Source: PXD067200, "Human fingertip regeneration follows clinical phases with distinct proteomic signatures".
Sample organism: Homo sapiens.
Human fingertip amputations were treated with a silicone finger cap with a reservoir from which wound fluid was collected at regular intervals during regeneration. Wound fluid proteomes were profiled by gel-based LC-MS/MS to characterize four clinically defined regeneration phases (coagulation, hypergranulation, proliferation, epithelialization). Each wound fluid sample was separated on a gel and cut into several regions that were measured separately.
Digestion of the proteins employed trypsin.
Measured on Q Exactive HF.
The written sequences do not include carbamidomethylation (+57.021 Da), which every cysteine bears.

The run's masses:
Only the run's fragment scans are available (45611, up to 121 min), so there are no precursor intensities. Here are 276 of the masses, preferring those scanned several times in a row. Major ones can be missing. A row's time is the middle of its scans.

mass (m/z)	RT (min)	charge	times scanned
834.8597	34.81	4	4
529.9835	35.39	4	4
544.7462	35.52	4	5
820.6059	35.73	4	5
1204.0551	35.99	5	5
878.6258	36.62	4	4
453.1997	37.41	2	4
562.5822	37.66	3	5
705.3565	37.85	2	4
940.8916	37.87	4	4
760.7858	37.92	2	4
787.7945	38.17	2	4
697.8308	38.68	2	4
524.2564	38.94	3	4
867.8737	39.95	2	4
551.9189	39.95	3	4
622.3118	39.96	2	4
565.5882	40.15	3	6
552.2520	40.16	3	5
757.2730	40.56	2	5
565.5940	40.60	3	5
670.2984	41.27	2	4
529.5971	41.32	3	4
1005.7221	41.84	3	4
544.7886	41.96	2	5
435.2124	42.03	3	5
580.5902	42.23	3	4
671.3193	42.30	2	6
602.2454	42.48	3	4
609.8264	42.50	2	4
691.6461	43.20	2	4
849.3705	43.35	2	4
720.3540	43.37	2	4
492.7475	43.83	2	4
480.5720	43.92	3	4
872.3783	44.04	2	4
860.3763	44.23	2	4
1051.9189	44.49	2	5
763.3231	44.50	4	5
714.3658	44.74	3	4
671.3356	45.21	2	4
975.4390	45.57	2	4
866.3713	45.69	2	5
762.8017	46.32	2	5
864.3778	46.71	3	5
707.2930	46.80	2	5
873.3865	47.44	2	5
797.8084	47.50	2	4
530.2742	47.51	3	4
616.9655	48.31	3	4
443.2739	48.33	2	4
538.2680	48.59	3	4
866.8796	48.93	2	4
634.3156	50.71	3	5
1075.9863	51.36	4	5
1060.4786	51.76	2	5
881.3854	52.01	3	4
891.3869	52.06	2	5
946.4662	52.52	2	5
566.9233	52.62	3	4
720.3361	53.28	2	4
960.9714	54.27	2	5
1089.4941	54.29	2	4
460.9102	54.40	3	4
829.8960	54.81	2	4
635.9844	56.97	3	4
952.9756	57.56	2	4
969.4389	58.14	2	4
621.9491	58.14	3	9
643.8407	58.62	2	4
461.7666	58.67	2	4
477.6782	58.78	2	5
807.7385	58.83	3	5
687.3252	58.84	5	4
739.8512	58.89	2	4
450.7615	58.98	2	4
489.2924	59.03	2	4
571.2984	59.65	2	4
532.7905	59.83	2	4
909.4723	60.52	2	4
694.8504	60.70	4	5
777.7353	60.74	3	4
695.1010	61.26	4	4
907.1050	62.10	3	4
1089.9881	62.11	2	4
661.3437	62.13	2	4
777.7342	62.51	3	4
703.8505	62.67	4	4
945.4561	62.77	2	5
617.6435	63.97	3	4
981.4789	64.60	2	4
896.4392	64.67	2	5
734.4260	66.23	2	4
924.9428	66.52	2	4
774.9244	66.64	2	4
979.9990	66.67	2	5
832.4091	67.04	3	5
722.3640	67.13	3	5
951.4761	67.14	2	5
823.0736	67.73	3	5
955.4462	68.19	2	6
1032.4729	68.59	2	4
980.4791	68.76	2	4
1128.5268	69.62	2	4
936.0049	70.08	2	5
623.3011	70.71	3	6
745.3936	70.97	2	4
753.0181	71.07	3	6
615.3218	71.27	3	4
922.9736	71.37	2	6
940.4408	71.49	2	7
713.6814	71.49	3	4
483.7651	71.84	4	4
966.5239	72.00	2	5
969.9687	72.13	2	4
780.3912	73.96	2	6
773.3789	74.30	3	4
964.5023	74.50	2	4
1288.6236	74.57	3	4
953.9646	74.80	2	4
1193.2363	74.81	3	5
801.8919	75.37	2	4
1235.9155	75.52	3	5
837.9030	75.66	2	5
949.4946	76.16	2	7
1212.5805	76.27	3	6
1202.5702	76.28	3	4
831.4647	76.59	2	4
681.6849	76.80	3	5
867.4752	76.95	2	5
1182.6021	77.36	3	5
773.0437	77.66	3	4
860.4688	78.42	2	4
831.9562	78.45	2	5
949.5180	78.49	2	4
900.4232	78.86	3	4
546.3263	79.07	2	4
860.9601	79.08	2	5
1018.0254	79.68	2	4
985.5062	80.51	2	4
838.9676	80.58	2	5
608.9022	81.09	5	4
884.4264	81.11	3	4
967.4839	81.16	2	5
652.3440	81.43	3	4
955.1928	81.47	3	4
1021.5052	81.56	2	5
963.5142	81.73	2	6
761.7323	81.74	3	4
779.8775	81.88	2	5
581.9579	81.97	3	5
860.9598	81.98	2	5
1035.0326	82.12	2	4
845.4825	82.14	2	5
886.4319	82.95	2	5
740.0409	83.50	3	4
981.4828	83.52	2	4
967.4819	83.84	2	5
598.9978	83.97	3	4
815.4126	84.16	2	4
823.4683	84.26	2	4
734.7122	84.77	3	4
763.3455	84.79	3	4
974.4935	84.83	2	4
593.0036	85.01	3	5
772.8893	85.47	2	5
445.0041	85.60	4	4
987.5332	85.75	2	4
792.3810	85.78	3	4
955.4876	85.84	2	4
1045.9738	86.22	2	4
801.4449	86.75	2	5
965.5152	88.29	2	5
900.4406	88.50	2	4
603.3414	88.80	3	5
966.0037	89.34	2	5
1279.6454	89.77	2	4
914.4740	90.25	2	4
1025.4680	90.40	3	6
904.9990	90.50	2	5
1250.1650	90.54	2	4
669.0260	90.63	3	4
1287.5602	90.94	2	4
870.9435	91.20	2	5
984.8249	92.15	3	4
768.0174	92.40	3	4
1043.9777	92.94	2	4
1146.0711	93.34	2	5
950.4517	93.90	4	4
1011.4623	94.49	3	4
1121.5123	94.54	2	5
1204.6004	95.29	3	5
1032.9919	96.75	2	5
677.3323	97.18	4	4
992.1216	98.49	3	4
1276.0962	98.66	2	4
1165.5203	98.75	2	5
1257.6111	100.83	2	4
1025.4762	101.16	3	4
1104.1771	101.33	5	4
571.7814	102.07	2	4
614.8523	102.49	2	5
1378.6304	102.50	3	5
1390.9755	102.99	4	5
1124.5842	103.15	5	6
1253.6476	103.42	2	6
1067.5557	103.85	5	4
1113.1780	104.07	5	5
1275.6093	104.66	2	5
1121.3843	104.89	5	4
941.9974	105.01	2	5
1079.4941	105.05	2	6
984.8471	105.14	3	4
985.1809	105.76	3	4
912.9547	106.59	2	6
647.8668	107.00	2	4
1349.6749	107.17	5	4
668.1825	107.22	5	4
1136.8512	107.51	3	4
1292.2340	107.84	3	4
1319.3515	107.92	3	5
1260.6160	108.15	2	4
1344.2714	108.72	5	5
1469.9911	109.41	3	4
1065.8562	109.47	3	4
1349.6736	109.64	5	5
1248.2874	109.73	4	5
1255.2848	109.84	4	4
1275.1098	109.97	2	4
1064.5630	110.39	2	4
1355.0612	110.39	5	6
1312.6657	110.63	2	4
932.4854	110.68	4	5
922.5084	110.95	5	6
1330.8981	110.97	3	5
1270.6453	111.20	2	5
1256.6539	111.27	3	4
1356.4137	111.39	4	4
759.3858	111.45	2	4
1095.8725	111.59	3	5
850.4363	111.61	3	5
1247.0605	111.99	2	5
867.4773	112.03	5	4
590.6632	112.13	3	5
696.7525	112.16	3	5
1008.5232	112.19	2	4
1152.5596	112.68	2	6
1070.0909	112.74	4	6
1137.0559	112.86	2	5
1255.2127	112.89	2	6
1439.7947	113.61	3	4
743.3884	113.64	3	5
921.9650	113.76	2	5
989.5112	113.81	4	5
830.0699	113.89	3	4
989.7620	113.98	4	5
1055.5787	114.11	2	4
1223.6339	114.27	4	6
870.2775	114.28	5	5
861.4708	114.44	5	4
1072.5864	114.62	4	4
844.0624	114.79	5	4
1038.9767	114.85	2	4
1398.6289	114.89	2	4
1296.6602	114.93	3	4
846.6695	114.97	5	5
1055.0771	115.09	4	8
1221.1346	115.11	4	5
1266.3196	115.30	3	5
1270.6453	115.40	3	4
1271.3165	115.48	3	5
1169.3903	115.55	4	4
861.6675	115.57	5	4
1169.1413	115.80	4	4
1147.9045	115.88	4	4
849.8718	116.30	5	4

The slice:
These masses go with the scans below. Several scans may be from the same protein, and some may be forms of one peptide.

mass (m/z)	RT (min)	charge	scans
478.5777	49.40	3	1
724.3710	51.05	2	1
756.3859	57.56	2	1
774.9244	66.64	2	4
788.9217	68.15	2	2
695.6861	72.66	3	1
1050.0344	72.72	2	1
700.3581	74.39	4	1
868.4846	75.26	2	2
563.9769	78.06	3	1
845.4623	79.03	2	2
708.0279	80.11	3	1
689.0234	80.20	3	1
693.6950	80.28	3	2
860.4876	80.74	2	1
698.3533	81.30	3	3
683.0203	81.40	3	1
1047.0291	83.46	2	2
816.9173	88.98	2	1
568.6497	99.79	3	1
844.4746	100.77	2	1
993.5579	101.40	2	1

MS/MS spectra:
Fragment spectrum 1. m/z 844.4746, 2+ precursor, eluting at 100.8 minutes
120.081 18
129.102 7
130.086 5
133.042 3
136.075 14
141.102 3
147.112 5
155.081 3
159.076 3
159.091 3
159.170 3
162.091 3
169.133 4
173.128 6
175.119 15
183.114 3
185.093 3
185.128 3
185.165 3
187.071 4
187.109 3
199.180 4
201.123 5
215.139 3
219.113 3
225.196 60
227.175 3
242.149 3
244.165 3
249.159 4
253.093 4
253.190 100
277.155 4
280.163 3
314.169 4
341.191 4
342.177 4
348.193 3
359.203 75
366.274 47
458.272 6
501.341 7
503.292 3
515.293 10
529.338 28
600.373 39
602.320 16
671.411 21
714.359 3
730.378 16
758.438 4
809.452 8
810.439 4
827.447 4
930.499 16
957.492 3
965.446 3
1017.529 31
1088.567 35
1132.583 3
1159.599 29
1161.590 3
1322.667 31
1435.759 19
Assigned peaks: y1 = 175.119; y3 = 359.203; y4 = 458.272; y5 = 515.293; y6 = 602.320; y7 = 730.378; y9 = 930.499; y10 = 1017.529; y11 = 1088.567; y12 = 1159.599; y13 = 1322.667; y14 = 1435.759; b2 = 253.190; b3 = 366.274; b4 = 529.338; b5 = 600.373; b6 = 671.411; b7 = 758.438; y3-H2O = 341.191; y3-NH3 = 342.177; a2 = 225.196; a4 = 501.341; internal-AS = 159.076; internal-SL-CO = 173.128; internal-SL-H2O = 183.114; internal-PS = 185.093; internal-LI-CO = 199.180; internal-SL = 201.123; internal-LI = 227.175; internal-LQ = 242.149; internal-IY-CO = 249.159; internal-IY = 277.155; internal-IYA = 348.193; immonium Y = 136.075
Call: (+26)-LLIYAASSLQSGVPSR, probability 90%
Protein: Immunoglobulin kappa variable 1-39 (IGKV1-39, P01597) (or a close relative)

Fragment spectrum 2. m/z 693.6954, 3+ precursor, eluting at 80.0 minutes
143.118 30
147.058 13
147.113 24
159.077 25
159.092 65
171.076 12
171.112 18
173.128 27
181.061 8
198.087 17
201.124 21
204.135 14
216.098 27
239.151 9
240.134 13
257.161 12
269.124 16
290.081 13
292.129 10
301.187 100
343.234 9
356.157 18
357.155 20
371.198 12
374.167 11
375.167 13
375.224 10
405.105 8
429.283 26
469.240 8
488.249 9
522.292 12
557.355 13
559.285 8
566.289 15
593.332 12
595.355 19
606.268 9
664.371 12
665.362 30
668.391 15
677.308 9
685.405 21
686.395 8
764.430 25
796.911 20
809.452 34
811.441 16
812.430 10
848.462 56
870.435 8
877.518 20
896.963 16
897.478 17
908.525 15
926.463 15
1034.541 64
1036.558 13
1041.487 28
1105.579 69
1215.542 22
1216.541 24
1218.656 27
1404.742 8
Assigned peaks: nothing assigned
Call: unknown

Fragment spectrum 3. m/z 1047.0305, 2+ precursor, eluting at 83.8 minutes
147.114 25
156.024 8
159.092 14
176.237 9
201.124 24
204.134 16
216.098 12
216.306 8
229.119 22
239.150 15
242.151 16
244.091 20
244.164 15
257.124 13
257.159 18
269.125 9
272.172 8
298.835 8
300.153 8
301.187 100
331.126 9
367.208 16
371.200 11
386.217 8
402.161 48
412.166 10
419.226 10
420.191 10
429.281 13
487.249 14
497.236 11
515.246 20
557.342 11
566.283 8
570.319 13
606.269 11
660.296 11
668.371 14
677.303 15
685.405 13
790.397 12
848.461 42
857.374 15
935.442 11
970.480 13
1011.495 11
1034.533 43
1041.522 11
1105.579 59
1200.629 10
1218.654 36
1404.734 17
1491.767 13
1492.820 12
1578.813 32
Assigned peaks: y1 = 147.114; y2 = 204.134; y3 = 301.187; y4 = 429.281; y5 = 557.342; y6 = 685.405; y7 = 848.461; y8 = 1034.533; y9 = 1105.579; y10 = 1218.654; y11 = 1404.734; y12 = 1491.767; y13 = 1578.813; y17 2+ = 1011.495; b4 = 402.161; b5 = 515.246; y6-NH3 = 668.371; b3-H2O = 269.125; b5-H2O = 497.236; b8-H2O = 857.374; b9-H2O = 970.480; a5 = 487.249; internal-IS = 201.124; internal-SQ = 216.098; internal-S(fo)I = 229.119; internal-QS(fo) = 244.091; internal-QQ = 257.124; internal-QK = 257.159; internal-SQS(fo) = 331.126; internal-WYQQ = 606.269; immonium W = 159.092
Call: ASQS(fo)ISSWLAWYQQKPGK, probability 80% / AS(fo)QSISSWLAWYQQKPGK, probability 5% / (fo)-ASQSISSWLAWYQQKPGK, probability 5%
The doubt is over which residue is modified.
Protein: Immunoglobulin kappa variable 1-5 (IGKV1-5, P01602)

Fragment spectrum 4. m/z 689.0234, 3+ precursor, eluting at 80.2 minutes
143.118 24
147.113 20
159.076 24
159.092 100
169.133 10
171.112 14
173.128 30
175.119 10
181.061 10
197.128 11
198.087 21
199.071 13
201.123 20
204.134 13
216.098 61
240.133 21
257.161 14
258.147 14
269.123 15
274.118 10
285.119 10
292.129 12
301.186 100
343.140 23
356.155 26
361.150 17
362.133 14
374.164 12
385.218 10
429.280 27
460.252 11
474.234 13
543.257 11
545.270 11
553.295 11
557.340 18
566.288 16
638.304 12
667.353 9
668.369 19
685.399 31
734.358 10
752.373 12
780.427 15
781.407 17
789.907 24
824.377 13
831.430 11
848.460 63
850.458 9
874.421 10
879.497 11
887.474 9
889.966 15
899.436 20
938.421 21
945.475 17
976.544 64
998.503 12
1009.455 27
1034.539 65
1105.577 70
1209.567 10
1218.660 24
Assigned peaks: y1 = 147.113; y2 = 204.134; y3 = 301.186; y4 = 429.280; y5 = 557.340; y6 = 685.399; y7 = 848.460; y8 = 1034.539; y9 = 1105.577; y9 2+ = 553.295; y10 = 1218.660; y13 2+ = 789.907; y15 2+ = 889.966; b2 = 159.076; b4 = 374.164; y6-NH3 = 668.369; y7-NH3 = 831.430; y16-NH3 2+ = 945.475; b3-H2O = 269.123; b4-H2O = 356.155; b15-NH3 2+ = 874.421; internal-SI-CO = 173.128; internal-SQ-H2O = 198.087; internal-SI = 201.123; internal-SQ = 216.098; internal-QK = 257.161; internal-SW = 274.118; internal-YQ = 292.129; internal-SSW-H2O = 343.140; internal-SSW = 361.150; internal-QQK = 385.218; internal-ISSW = 474.234; immonium W = 159.092
Call: ASQSISSWLAWYQQKPGK, probability 99%
Protein: Immunoglobulin kappa variable 1-5 (IGKV1-5, P01602)

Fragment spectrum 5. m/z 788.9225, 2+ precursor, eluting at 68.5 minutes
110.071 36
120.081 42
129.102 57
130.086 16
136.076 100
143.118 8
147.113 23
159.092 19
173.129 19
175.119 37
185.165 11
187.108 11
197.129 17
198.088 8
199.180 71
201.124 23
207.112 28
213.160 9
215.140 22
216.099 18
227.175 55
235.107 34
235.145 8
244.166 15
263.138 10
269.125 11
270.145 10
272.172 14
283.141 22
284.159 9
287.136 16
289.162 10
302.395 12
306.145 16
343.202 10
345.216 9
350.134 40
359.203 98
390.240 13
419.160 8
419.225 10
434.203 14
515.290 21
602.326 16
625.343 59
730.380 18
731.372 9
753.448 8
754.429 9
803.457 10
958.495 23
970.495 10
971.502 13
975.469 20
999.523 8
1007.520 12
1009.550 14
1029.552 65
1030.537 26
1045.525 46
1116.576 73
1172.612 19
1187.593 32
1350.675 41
Against scan 1, the neutral mass is about 111.10 Da lighter. The peaks in common include scan 1's y1, y3, y5, y6 and y7.
Assigned peaks: y1 = 175.119; y3 = 359.203; y5 = 515.290; y6 = 602.326; y7 = 730.380; y9 = 958.495; y10 = 1045.525; y11 = 1116.576; y12 = 1187.593; y13 = 1350.675; b2 = 227.175; b3 = 390.240; a2 = 199.180; internal-VP = 197.129; internal-QS-H2O = 198.088; internal-YA-CO = 207.112; internal-QS = 216.099; internal-YA = 235.107; internal-VPS = 284.159; internal-YAA = 306.145; immonium Y = 136.076
Call: LIYAASS(fo)LQSGVPSR, probability 85%
Protein: Immunoglobulin kappa variable 1-39 (IGKV1-39, P01597) (or a close relative)

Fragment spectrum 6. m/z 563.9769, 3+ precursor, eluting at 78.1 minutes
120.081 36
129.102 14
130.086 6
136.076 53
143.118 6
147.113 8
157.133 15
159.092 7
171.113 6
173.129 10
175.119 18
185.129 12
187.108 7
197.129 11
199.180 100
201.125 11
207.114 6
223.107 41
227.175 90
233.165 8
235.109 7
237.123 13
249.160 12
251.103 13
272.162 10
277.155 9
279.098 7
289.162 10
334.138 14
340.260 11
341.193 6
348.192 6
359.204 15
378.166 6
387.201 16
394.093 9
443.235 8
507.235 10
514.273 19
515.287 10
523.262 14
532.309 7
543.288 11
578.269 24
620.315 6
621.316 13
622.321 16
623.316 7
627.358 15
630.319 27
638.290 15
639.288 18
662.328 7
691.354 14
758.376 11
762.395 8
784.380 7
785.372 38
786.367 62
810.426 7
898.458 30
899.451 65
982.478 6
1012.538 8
Compared with scan 5, the neutral mass is about 113.08 Da heavier. Shared peaks include scan 5's b2, y1, y3 and y5.
Assigned peaks: y1 = 175.119; y3 = 359.204; y5 = 515.287; y6 = 630.319; y7 = 758.376; y10 2+ = 523.262; b2 = 227.175; b3 = 340.260; y3-H2O = 341.193; a2 = 199.180; internal-IYA = 348.192; immonium Y = 136.076
Call: LLIYAASSLQS(fo)GVPSR, probability 65% / LLIYAASSLQSGVPS(fo)R, probability 15%
The doubt is over which residue is modified.
Protein: Immunoglobulin kappa variable 1-39 (IGKV1-39, P01597) (or a close relative), if the peptide is right

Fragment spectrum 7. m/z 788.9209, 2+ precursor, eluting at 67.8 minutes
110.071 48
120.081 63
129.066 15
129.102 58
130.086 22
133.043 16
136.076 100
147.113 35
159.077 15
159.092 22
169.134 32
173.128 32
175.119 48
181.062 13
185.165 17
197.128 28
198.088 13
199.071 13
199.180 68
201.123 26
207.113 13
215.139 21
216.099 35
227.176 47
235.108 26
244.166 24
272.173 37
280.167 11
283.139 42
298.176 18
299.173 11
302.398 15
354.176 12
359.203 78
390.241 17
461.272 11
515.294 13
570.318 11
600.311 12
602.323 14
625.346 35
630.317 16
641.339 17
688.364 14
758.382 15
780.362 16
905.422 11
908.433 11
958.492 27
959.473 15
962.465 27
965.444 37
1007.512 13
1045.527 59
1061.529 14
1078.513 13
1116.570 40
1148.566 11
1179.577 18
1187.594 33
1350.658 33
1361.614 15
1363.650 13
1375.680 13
The same precursor as scan 5. A modification may sit on another residue here, which would move the fragments between the two sites. Shared peaks include scan 5's y1, y3, y5, y9, y10, y11, y12 and y13.
Assigned peaks: y1 = 175.119; y3 = 359.203; y5 = 515.294; y6 = 630.317; y7 = 758.382; y9 = 958.492; y10 = 1045.527; y11 = 1116.570; y12 = 1187.594; y13 = 1350.658; b2 = 227.176; b3 = 390.241; b4 = 461.272; b7-H2O = 688.364; a2 = 199.180; immonium Y = 136.076
Call: LIYAASSLQS(fo)GVPSR, probability 85%
Protein: Immunoglobulin kappa variable 1-39 (IGKV1-39, P01597) (or a close relative)

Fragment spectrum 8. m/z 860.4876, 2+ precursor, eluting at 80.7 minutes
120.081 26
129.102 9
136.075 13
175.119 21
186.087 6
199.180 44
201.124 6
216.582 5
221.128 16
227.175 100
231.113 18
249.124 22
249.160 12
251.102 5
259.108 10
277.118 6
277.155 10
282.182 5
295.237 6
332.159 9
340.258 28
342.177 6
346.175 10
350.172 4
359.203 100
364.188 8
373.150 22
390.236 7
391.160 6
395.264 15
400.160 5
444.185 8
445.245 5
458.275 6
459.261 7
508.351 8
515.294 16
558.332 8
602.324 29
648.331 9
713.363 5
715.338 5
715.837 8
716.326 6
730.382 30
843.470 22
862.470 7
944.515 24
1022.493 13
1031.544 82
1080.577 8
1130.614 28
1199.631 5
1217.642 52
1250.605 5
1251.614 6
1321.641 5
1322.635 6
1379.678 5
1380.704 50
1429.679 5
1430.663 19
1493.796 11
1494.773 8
Assigned peaks: y1 = 175.119; y3 = 359.203; y4 = 458.275; y5 = 515.294; y6 = 602.324; y12 = 1217.642; y13 = 1380.704; y14 = 1493.796; b2 = 227.175; b3 = 340.258; y3-NH3 = 342.177; y7-H2O = 713.363; y12-H2O = 1199.631; a2 = 199.180; internal-SL = 201.124; internal-IY-CO = 249.160; internal-IY = 277.155; internal-LIY = 390.236; immonium Y = 136.075
Call: LLIYKASSLESGVPSR, probability 99%
Protein: Immunoglobulin kappa variable 1-5 (IGKV1-5, P01602)

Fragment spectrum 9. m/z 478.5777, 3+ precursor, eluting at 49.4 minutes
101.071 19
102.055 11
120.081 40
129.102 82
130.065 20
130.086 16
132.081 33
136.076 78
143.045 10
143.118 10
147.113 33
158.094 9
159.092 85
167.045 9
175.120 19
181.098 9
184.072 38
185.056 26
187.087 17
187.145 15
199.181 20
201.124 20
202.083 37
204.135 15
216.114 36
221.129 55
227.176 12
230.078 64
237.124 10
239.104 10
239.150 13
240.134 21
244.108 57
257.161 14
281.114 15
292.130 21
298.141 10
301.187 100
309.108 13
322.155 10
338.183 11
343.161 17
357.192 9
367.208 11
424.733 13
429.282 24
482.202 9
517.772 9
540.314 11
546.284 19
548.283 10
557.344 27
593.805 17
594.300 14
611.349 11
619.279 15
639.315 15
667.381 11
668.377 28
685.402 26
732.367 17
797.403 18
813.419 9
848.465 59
Assigned peaks: y1 = 147.113; y2 = 204.135; y3 = 301.187; y4 = 429.282; y5 = 557.344; y6 = 685.402; y7 = 848.465; y7 2+ = 424.733; y8 2+ = 517.772; y9 2+ = 546.284; b2 = 230.078; b3 = 343.161; y1-H2O = 129.102; y1-NH3 = 130.086; y5-NH3 = 540.314; y6-NH3 = 668.377; a2 = 202.083; internal-GW-CO = 216.114; internal-GW = 244.108; internal-QK = 257.161; internal-YQ = 292.130; internal-LGW = 357.192; internal-YQQK = 548.283; immonium Q = 101.071; immonium Y = 136.076; immonium W = 159.092
Call: NDLGWYQQKPGK, probability 99%
Protein: Immunoglobulin kappa variable 1-6 (IGKV1-6, A0A0C4DH72) (or a close relative)

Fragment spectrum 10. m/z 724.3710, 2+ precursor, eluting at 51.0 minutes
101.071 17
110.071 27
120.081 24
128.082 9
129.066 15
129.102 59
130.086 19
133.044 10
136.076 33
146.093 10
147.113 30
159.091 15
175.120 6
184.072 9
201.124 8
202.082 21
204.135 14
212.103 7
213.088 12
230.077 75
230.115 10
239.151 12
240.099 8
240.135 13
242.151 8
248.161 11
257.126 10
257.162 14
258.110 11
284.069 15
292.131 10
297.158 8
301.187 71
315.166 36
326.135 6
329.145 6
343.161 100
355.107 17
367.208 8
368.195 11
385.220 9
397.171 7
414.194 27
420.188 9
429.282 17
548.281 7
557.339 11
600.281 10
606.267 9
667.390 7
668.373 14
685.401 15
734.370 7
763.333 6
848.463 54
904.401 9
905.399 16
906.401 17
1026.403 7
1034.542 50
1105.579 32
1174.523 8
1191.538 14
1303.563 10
Assigned peaks: nothing assigned
Call: unknown

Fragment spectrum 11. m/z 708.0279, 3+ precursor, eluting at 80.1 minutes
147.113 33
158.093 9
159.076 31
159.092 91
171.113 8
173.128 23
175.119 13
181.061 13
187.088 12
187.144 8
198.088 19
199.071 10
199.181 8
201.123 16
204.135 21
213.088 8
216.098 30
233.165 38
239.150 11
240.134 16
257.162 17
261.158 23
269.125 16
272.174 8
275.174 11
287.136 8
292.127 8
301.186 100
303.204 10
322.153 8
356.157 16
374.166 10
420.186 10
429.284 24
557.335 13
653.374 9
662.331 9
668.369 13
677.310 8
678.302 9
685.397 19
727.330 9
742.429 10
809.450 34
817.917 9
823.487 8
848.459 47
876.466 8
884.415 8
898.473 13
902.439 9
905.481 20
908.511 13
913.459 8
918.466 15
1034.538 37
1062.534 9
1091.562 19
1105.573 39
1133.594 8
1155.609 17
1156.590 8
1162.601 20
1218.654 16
Assigned peaks: nothing assigned
Call: unidentified

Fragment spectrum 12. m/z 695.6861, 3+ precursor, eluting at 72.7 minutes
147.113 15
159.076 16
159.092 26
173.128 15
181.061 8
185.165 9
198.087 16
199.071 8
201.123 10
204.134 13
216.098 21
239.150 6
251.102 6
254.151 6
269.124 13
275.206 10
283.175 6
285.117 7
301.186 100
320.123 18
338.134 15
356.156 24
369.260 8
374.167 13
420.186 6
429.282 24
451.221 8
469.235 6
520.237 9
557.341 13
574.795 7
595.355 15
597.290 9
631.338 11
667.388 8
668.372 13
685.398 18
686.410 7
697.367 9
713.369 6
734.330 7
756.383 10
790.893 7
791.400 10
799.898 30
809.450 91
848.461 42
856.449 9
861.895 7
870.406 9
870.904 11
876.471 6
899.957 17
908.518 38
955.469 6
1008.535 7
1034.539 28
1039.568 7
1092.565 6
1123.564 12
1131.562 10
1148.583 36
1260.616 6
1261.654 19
Assigned peaks: y1 = 147.113; y2 = 204.134; y3 = 301.186; y4 = 429.282; y5 = 557.341; y6 = 685.398; y7 = 848.461; y8 = 1034.539; y9 = 1148.583; y9 2+ = 574.795; y10 2+ = 631.338; y12 2+ = 756.383; y13 2+ = 799.898; y14 2+ = 856.449; y15 2+ = 899.957; b2 = 159.076; b4 = 374.167; y3-H2O = 283.175; y6-NH3 = 668.372; y9-NH3 = 1131.562; y13-H2O 2+ = 790.893; y16-NH3 2+ = 955.469; b3-H2O = 269.124; b4-H2O = 356.156; b5-H2O = 469.235; internal-SI-CO = 173.128; internal-SQ-H2O = 198.087; internal-SI = 201.123; internal-SQ = 216.098; internal-SY = 251.102; internal-SSY-H2O = 320.123; internal-SSY = 338.134; internal-YQQ = 420.186; internal-ISSY = 451.221; immonium W = 159.092; y13-H2O 2+ 13C = 791.400
Call: ASQSISSYLNWYQQKPGK, probability 99%
Protein: Immunoglobulin kappa variable 1-39 (IGKV1-39, P01597)

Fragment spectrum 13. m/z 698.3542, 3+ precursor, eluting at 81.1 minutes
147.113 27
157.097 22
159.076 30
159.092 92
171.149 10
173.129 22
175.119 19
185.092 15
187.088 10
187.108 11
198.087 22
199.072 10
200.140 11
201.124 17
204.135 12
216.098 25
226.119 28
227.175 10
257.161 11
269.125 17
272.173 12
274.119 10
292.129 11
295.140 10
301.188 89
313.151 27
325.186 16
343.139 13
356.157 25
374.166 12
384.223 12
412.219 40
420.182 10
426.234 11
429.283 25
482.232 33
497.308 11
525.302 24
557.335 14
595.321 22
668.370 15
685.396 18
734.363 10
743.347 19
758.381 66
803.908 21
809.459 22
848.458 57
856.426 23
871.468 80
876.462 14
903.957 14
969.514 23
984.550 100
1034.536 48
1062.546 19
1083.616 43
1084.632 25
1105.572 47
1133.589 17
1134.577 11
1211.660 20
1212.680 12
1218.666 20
Assigned peaks: y1 = 147.113; y2 = 204.135; y3 = 301.188; y4 = 429.283; y5 = 557.335; y6 = 685.396; y7 = 848.458; y8 = 1034.536; y9 = 1105.572; y10 = 1218.666; y13 2+ = 803.908; y15 2+ = 903.957; b2 = 159.076; b4 = 374.166; y2-NH3 = 187.108; y6-NH3 = 668.370; b3-H2O = 269.125; b4-H2O = 356.157; immonium W = 159.092
Call: ASQSISS(fo)WLAWYQQKPGK, probability 45% / ASQSIS(fo)SWLAWYQQKPGK, probability 45%
The doubt is over which residue is modified.
Protein: Immunoglobulin kappa variable 1-5 (IGKV1-5, P01602)

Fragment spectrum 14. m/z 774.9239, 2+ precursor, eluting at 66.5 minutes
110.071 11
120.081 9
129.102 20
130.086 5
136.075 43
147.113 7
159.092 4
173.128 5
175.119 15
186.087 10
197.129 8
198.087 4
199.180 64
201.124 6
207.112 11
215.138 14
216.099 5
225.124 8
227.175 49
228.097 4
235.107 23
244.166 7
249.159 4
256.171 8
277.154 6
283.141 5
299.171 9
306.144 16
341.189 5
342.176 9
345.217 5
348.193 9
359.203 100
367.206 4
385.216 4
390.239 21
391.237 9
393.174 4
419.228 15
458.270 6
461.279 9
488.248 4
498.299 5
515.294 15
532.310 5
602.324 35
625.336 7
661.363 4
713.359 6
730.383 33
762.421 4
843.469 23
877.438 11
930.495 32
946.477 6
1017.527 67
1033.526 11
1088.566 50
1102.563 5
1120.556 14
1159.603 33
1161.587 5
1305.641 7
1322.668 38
Against scan 7, the neutral mass is about 27.99 Da lighter. Shared peaks include scan 7's b2, b3, b4, y1, y3 and y5. Shifted by that mass: that scan's y6 to 602.324, y7 to 730.383, y9 to 930.495, y10 to 1017.527, y11 to 1088.566.
Assigned peaks: y1 = 175.119; y3 = 359.203; y4 = 458.270; y5 = 515.294; y6 = 602.324; y7 = 730.383; y8 = 843.469; y9 = 930.495; y10 = 1017.527; y11 = 1088.566; y12 = 1159.603; y13 = 1322.668; b2 = 227.175; b3 = 390.239; b4 = 461.279; b5 = 532.310; y3-H2O = 341.189; y3-NH3 = 342.176; y7-NH3 = 713.359; y13-NH3 = 1305.641; a2 = 199.180; internal-SL-CO = 173.128; internal-VP = 197.129; internal-QS-H2O = 198.087; internal-SL = 201.124; internal-YA-CO = 207.112; internal-QS = 216.099; internal-YA = 235.107; internal-IY-CO = 249.159; internal-IY = 277.154; internal-YAA = 306.144; internal-IYA = 348.193; internal-YAAS = 393.174; internal-IYAA = 419.228; immonium Y = 136.075
Call: LIYAASSLQSGVPSR, probability 99%
Protein: Immunoglobulin kappa variable 1-39 (IGKV1-39, P01597) (or a close relative)

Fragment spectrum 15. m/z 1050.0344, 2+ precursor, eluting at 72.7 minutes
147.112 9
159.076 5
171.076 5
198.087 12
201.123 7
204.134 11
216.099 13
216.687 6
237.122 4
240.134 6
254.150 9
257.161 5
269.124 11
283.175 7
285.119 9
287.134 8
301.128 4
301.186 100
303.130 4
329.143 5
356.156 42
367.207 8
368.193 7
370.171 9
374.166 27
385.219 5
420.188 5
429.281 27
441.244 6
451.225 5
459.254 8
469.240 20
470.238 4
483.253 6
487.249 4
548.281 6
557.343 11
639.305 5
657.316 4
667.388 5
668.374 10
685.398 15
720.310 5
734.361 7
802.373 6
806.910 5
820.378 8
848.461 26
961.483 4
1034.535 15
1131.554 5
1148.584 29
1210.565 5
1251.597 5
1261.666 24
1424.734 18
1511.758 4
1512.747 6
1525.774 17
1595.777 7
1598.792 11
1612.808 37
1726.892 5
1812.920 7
Assigned peaks: nothing assigned
Call: not identified

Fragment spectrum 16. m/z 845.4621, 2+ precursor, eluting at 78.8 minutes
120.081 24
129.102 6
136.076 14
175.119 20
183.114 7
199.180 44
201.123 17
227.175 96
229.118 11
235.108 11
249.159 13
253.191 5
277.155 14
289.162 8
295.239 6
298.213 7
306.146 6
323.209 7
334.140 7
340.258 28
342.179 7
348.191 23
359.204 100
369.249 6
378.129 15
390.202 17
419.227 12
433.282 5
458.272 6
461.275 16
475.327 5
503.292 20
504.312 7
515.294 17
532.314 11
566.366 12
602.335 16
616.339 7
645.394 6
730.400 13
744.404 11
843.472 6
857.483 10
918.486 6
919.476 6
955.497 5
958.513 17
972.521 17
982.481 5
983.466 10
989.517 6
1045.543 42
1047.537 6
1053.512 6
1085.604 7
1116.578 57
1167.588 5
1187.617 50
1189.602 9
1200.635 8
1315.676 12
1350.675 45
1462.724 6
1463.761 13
Against scan 5, the neutral mass is about 113.08 Da heavier. The peaks in common include scan 5's y3, y5, y6, y9, y10, y11, y12 and y13. Moved by the same mass: scan 5's y7 to 843.472 (y8 here).
Assigned peaks: y1 = 175.119; y3 = 359.204; y4 = 458.272; y5 = 515.294; y6 = 602.335; y8 = 843.472; y9 = 958.513; y10 = 1045.543; y11 = 1116.578; y12 = 1187.617; y13 = 1350.675; y14 = 1463.761; b2 = 227.175; b3 = 340.258; b6 = 645.394; y3-NH3 = 342.179; a2 = 199.180; internal-S(fo)L-CO = 201.123; internal-S(fo)L = 229.118; internal-YA = 235.108; internal-IY-CO = 249.159; internal-IY = 277.155; internal-YAA = 306.146; internal-IYA = 348.191; internal-LIYA = 461.275; immonium Y = 136.076
Call: LLIYAASS(fo)LQSGVPSR, probability 85%
Protein: Immunoglobulin kappa variable 1-39 (IGKV1-39, P01597) (or a close relative)

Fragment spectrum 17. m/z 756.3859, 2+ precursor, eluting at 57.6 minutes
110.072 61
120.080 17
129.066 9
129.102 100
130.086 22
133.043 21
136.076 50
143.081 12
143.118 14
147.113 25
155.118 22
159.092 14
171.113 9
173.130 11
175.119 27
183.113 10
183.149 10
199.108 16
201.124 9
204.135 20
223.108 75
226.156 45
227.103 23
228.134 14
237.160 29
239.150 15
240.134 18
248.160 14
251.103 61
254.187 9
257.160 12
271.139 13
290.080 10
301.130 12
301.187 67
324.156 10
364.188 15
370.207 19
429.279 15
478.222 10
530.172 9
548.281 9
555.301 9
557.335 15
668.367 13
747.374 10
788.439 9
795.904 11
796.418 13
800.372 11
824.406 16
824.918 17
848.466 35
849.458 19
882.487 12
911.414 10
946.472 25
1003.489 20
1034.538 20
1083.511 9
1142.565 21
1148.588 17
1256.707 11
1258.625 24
Compared with scan 12, this peptide measures about 573.28 Da lighter. Shared peaks include that scan's y1, y2, y3, y4, y5, y7, y8 and y9.
Assigned peaks: y1 = 147.113; y2 = 204.135; y3 = 301.187; y4 = 429.279; y5 = 557.335; y7 = 848.466; y8 = 1034.538; y9 = 1148.588; b2 = 251.103; b3 = 364.188; b4 = 478.222; y1-H2O = 129.102; y1-NH3 = 130.086; y6-NH3 = 668.367; a2 = 223.108; prec-H2O 2+ = 747.374; internal-YQQK = 548.281; immonium Y = 136.076; immonium W = 159.092
Call: SYLNWYQQKPGK, probability 99%
Protein: Immunoglobulin kappa variable 1-39 (IGKV1-39, P01597)

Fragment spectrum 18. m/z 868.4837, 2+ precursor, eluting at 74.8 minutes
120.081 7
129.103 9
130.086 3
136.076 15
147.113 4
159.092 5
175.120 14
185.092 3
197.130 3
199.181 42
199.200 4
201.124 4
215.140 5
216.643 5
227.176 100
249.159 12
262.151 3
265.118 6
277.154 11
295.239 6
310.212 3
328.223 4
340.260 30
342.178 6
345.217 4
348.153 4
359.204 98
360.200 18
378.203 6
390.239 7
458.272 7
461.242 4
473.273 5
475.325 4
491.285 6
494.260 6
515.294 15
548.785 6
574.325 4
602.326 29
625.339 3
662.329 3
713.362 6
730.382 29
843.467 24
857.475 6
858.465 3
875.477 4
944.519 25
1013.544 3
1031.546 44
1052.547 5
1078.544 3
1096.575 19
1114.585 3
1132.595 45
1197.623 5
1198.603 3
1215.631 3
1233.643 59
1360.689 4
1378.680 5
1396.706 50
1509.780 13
Assigned peaks: nothing assigned
Call: no peptide assigned

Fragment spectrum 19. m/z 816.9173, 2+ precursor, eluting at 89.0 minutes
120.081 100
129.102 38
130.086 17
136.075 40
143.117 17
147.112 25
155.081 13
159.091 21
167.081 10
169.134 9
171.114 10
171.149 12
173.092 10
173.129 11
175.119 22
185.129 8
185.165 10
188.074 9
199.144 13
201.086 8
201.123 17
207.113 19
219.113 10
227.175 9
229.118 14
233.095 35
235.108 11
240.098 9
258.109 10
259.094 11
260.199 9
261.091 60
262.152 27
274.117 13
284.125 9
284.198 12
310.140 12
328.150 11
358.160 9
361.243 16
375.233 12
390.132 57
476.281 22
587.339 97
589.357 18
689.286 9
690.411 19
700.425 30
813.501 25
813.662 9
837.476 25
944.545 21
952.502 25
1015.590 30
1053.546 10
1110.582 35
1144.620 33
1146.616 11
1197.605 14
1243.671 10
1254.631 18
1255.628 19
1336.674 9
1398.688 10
Assigned peaks: y1 = 147.112; y2 = 260.199; y3 = 361.243; y5 = 587.339; y6 = 700.425; y7 = 813.501; y8 = 944.545; y9 = 1015.590; y10 = 1144.620; b2 = 261.091; b3 = 390.132; b6 = 689.286; y1-H2O = 129.102; y1-NH3 = 130.086; a2 = 233.095; internal-PET-H2O = 310.140; internal-PET = 328.150; internal-EEV = 358.160
Call: MEEVEAMLLPETLK, probability 99%
Protein: Alpha-1-antichymotrypsin (SERPINA3, P01011)

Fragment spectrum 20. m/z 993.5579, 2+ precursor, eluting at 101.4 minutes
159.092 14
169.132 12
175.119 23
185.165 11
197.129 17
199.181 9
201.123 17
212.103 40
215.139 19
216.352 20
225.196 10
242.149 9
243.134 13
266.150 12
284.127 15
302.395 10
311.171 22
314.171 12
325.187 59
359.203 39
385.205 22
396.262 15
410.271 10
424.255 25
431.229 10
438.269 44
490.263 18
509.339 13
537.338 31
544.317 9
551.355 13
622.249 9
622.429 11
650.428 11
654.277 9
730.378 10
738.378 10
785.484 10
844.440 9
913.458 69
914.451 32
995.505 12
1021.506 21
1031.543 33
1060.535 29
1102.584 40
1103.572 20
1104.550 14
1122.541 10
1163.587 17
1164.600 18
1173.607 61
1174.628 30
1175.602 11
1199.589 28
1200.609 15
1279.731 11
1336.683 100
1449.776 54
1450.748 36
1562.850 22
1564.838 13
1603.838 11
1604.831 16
Assigned peaks: nothing assigned
Call: none found

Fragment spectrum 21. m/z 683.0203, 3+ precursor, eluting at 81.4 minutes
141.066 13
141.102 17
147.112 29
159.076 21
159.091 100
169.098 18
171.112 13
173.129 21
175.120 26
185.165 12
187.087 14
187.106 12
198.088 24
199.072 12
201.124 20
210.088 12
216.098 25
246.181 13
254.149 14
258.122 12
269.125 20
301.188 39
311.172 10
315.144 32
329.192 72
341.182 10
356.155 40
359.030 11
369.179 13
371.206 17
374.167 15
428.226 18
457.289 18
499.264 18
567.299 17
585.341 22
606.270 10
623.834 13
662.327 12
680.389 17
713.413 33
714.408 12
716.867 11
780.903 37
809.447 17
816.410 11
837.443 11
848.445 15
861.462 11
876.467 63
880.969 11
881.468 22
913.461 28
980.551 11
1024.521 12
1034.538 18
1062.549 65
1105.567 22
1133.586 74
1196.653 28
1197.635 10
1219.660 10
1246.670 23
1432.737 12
Assigned peaks: y1 = 147.112; y3 = 301.188; y8 = 1034.538; y9 = 1105.567; y13 2+ = 780.903; y14 2+ = 837.443; y15 2+ = 880.969; b2 = 159.076; b4 = 374.167; y2-NH3 = 187.106; b2-H2O = 141.066; b3-H2O = 269.125; b4-H2O = 356.155; b16-H2O 2+ = 913.461; internal-WLA = 371.206; internal-WYQQ = 606.270; immonium W = 159.091; y15 2+ 13C = 881.468
Call: ASQSIS(-h2o)SWLAWYQQKPGK, probability 20% / ASQSISS(-h2o)WLAWYQQKPGK, probability 20%
The doubt is over which residue is modified.
Protein: Immunoglobulin kappa variable 1-5 (IGKV1-5, P01602), if the peptide is right

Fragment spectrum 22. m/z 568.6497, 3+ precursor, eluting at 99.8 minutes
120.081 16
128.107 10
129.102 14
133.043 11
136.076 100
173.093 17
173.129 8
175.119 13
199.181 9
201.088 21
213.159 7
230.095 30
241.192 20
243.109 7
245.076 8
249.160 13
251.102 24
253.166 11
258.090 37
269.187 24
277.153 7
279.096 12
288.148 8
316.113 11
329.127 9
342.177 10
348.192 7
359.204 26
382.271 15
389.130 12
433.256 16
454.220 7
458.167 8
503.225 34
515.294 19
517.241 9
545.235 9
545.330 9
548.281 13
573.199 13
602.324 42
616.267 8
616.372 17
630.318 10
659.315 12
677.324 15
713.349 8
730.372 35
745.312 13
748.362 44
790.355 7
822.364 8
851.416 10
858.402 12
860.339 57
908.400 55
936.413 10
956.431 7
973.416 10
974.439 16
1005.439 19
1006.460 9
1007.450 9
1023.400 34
Compared with scan 16, this peptide measures about 14.02 Da heavier. The peaks in common include that scan's y1, y3, y5 and y6.
Assigned peaks: y1 = 175.119; y3 = 359.204; y5 = 515.294; y6 = 602.324; b2 = 269.187; b3 = 382.271; b4 = 545.330; b5 = 616.372; y3-NH3 = 342.177; y7-NH3 = 713.349; a1 = 128.107; a2 = 241.192; internal-IYA = 348.192; immonium Y = 136.076
Call: (ac)-LLIYAASSLQSGVPSR, probability 85%
Protein: Immunoglobulin kappa variable 1-39 (IGKV1-39, P01597) (or a close relative)

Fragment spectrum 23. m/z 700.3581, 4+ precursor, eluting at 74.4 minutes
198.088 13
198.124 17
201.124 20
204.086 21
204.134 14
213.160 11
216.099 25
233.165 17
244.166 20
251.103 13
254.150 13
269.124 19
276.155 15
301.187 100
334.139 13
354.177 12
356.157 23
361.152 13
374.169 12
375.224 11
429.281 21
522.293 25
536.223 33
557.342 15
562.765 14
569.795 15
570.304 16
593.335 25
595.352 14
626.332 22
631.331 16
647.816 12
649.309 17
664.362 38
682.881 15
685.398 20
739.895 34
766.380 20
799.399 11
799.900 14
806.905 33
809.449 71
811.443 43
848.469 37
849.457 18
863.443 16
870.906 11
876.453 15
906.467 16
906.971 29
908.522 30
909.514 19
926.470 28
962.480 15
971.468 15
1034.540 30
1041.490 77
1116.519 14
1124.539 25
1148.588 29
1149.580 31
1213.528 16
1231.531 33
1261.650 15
Assigned peaks: y2 = 204.134; y3 = 301.187; y4 = 429.281; y5 = 557.342; y6 = 685.398; y7 = 848.469; y8 = 1034.540; b2 = 201.124
Call: VTITCRASQ(deam)SISSWLAWYQQKPGK via the M+2 peak, probability 60% / VTITCRASQSISSWLAWYQQKPGK via the M+3 peak, probability 30%
The extra dalton could be deamidation or an isotope peak.
Protein: Immunoglobulin kappa variable 1-5 (IGKV1-5, P01602)

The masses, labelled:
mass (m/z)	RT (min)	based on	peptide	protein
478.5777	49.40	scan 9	NDLGWYQQKPGK	IGKV1-6 (or a close relative)
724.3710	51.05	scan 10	unknown	-
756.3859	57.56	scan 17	SYLNWYQQKPGK	IGKV1-39
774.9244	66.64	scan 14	LIYAASSLQSGVPSR	IGKV1-39 (or a close relative)
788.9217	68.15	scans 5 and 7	LIYAASSLQS(fo)GVPSR	IGKV1-39 (or a close relative)
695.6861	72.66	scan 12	ASQSISSYLNWYQQKPGK	IGKV1-39
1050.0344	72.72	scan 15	unknown	-
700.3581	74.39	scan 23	VTITCRASQ(deam)SISSWLAWYQQKPGK via the M+2 peak (uncertain)	IGKV1-5
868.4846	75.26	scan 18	unknown	-
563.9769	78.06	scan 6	LLIYAASSLQS(fo)GVPSR (uncertain)	IGKV1-39 (or a close relative), if the peptide is right
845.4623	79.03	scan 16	LLIYAASS(fo)LQSGVPSR	IGKV1-39 (or a close relative)
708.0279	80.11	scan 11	unknown	-
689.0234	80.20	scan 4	ASQSISSWLAWYQQKPGK	IGKV1-5
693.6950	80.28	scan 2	unknown	-
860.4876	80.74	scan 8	LLIYKASSLESGVPSR	IGKV1-5
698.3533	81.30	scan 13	ASQSISS(fo)WLAWYQQKPGK (site uncertain)	IGKV1-5
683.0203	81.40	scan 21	ASQSIS(-h2o)SWLAWYQQKPGK (only a guess)	IGKV1-5, if the peptide is right
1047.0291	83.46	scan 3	ASQS(fo)ISSWLAWYQQKPGK (site uncertain)	IGKV1-5
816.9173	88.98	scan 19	MEEVEAMLLPETLK	SERPINA3
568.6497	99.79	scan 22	(ac)-LLIYAASSLQSGVPSR	IGKV1-39 (or a close relative)
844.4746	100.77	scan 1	(+26)-LLIYAASSLQSGVPSR	IGKV1-39 (or a close relative)
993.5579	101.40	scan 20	unknown	-

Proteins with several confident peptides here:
- Scans 1, 5, 7, 12, 14, 16, 17 and 22: 4 peptides of Immunoglobulin kappa variable 1-39 (IGKV1-39, P01597). These scans cover residues 47-64 and 68-83 of its 117 residues. 2 of the peptides could also come from a close relative. Scan 6 may belong here too.
- Scans 3, 4, 8, 13 and 23: 3 peptides of Immunoglobulin kappa variable 1-5 (IGKV1-5, P01602). These scans cover residues 41-64 and 68-83 of its 117 residues. Scan 21 may belong here too.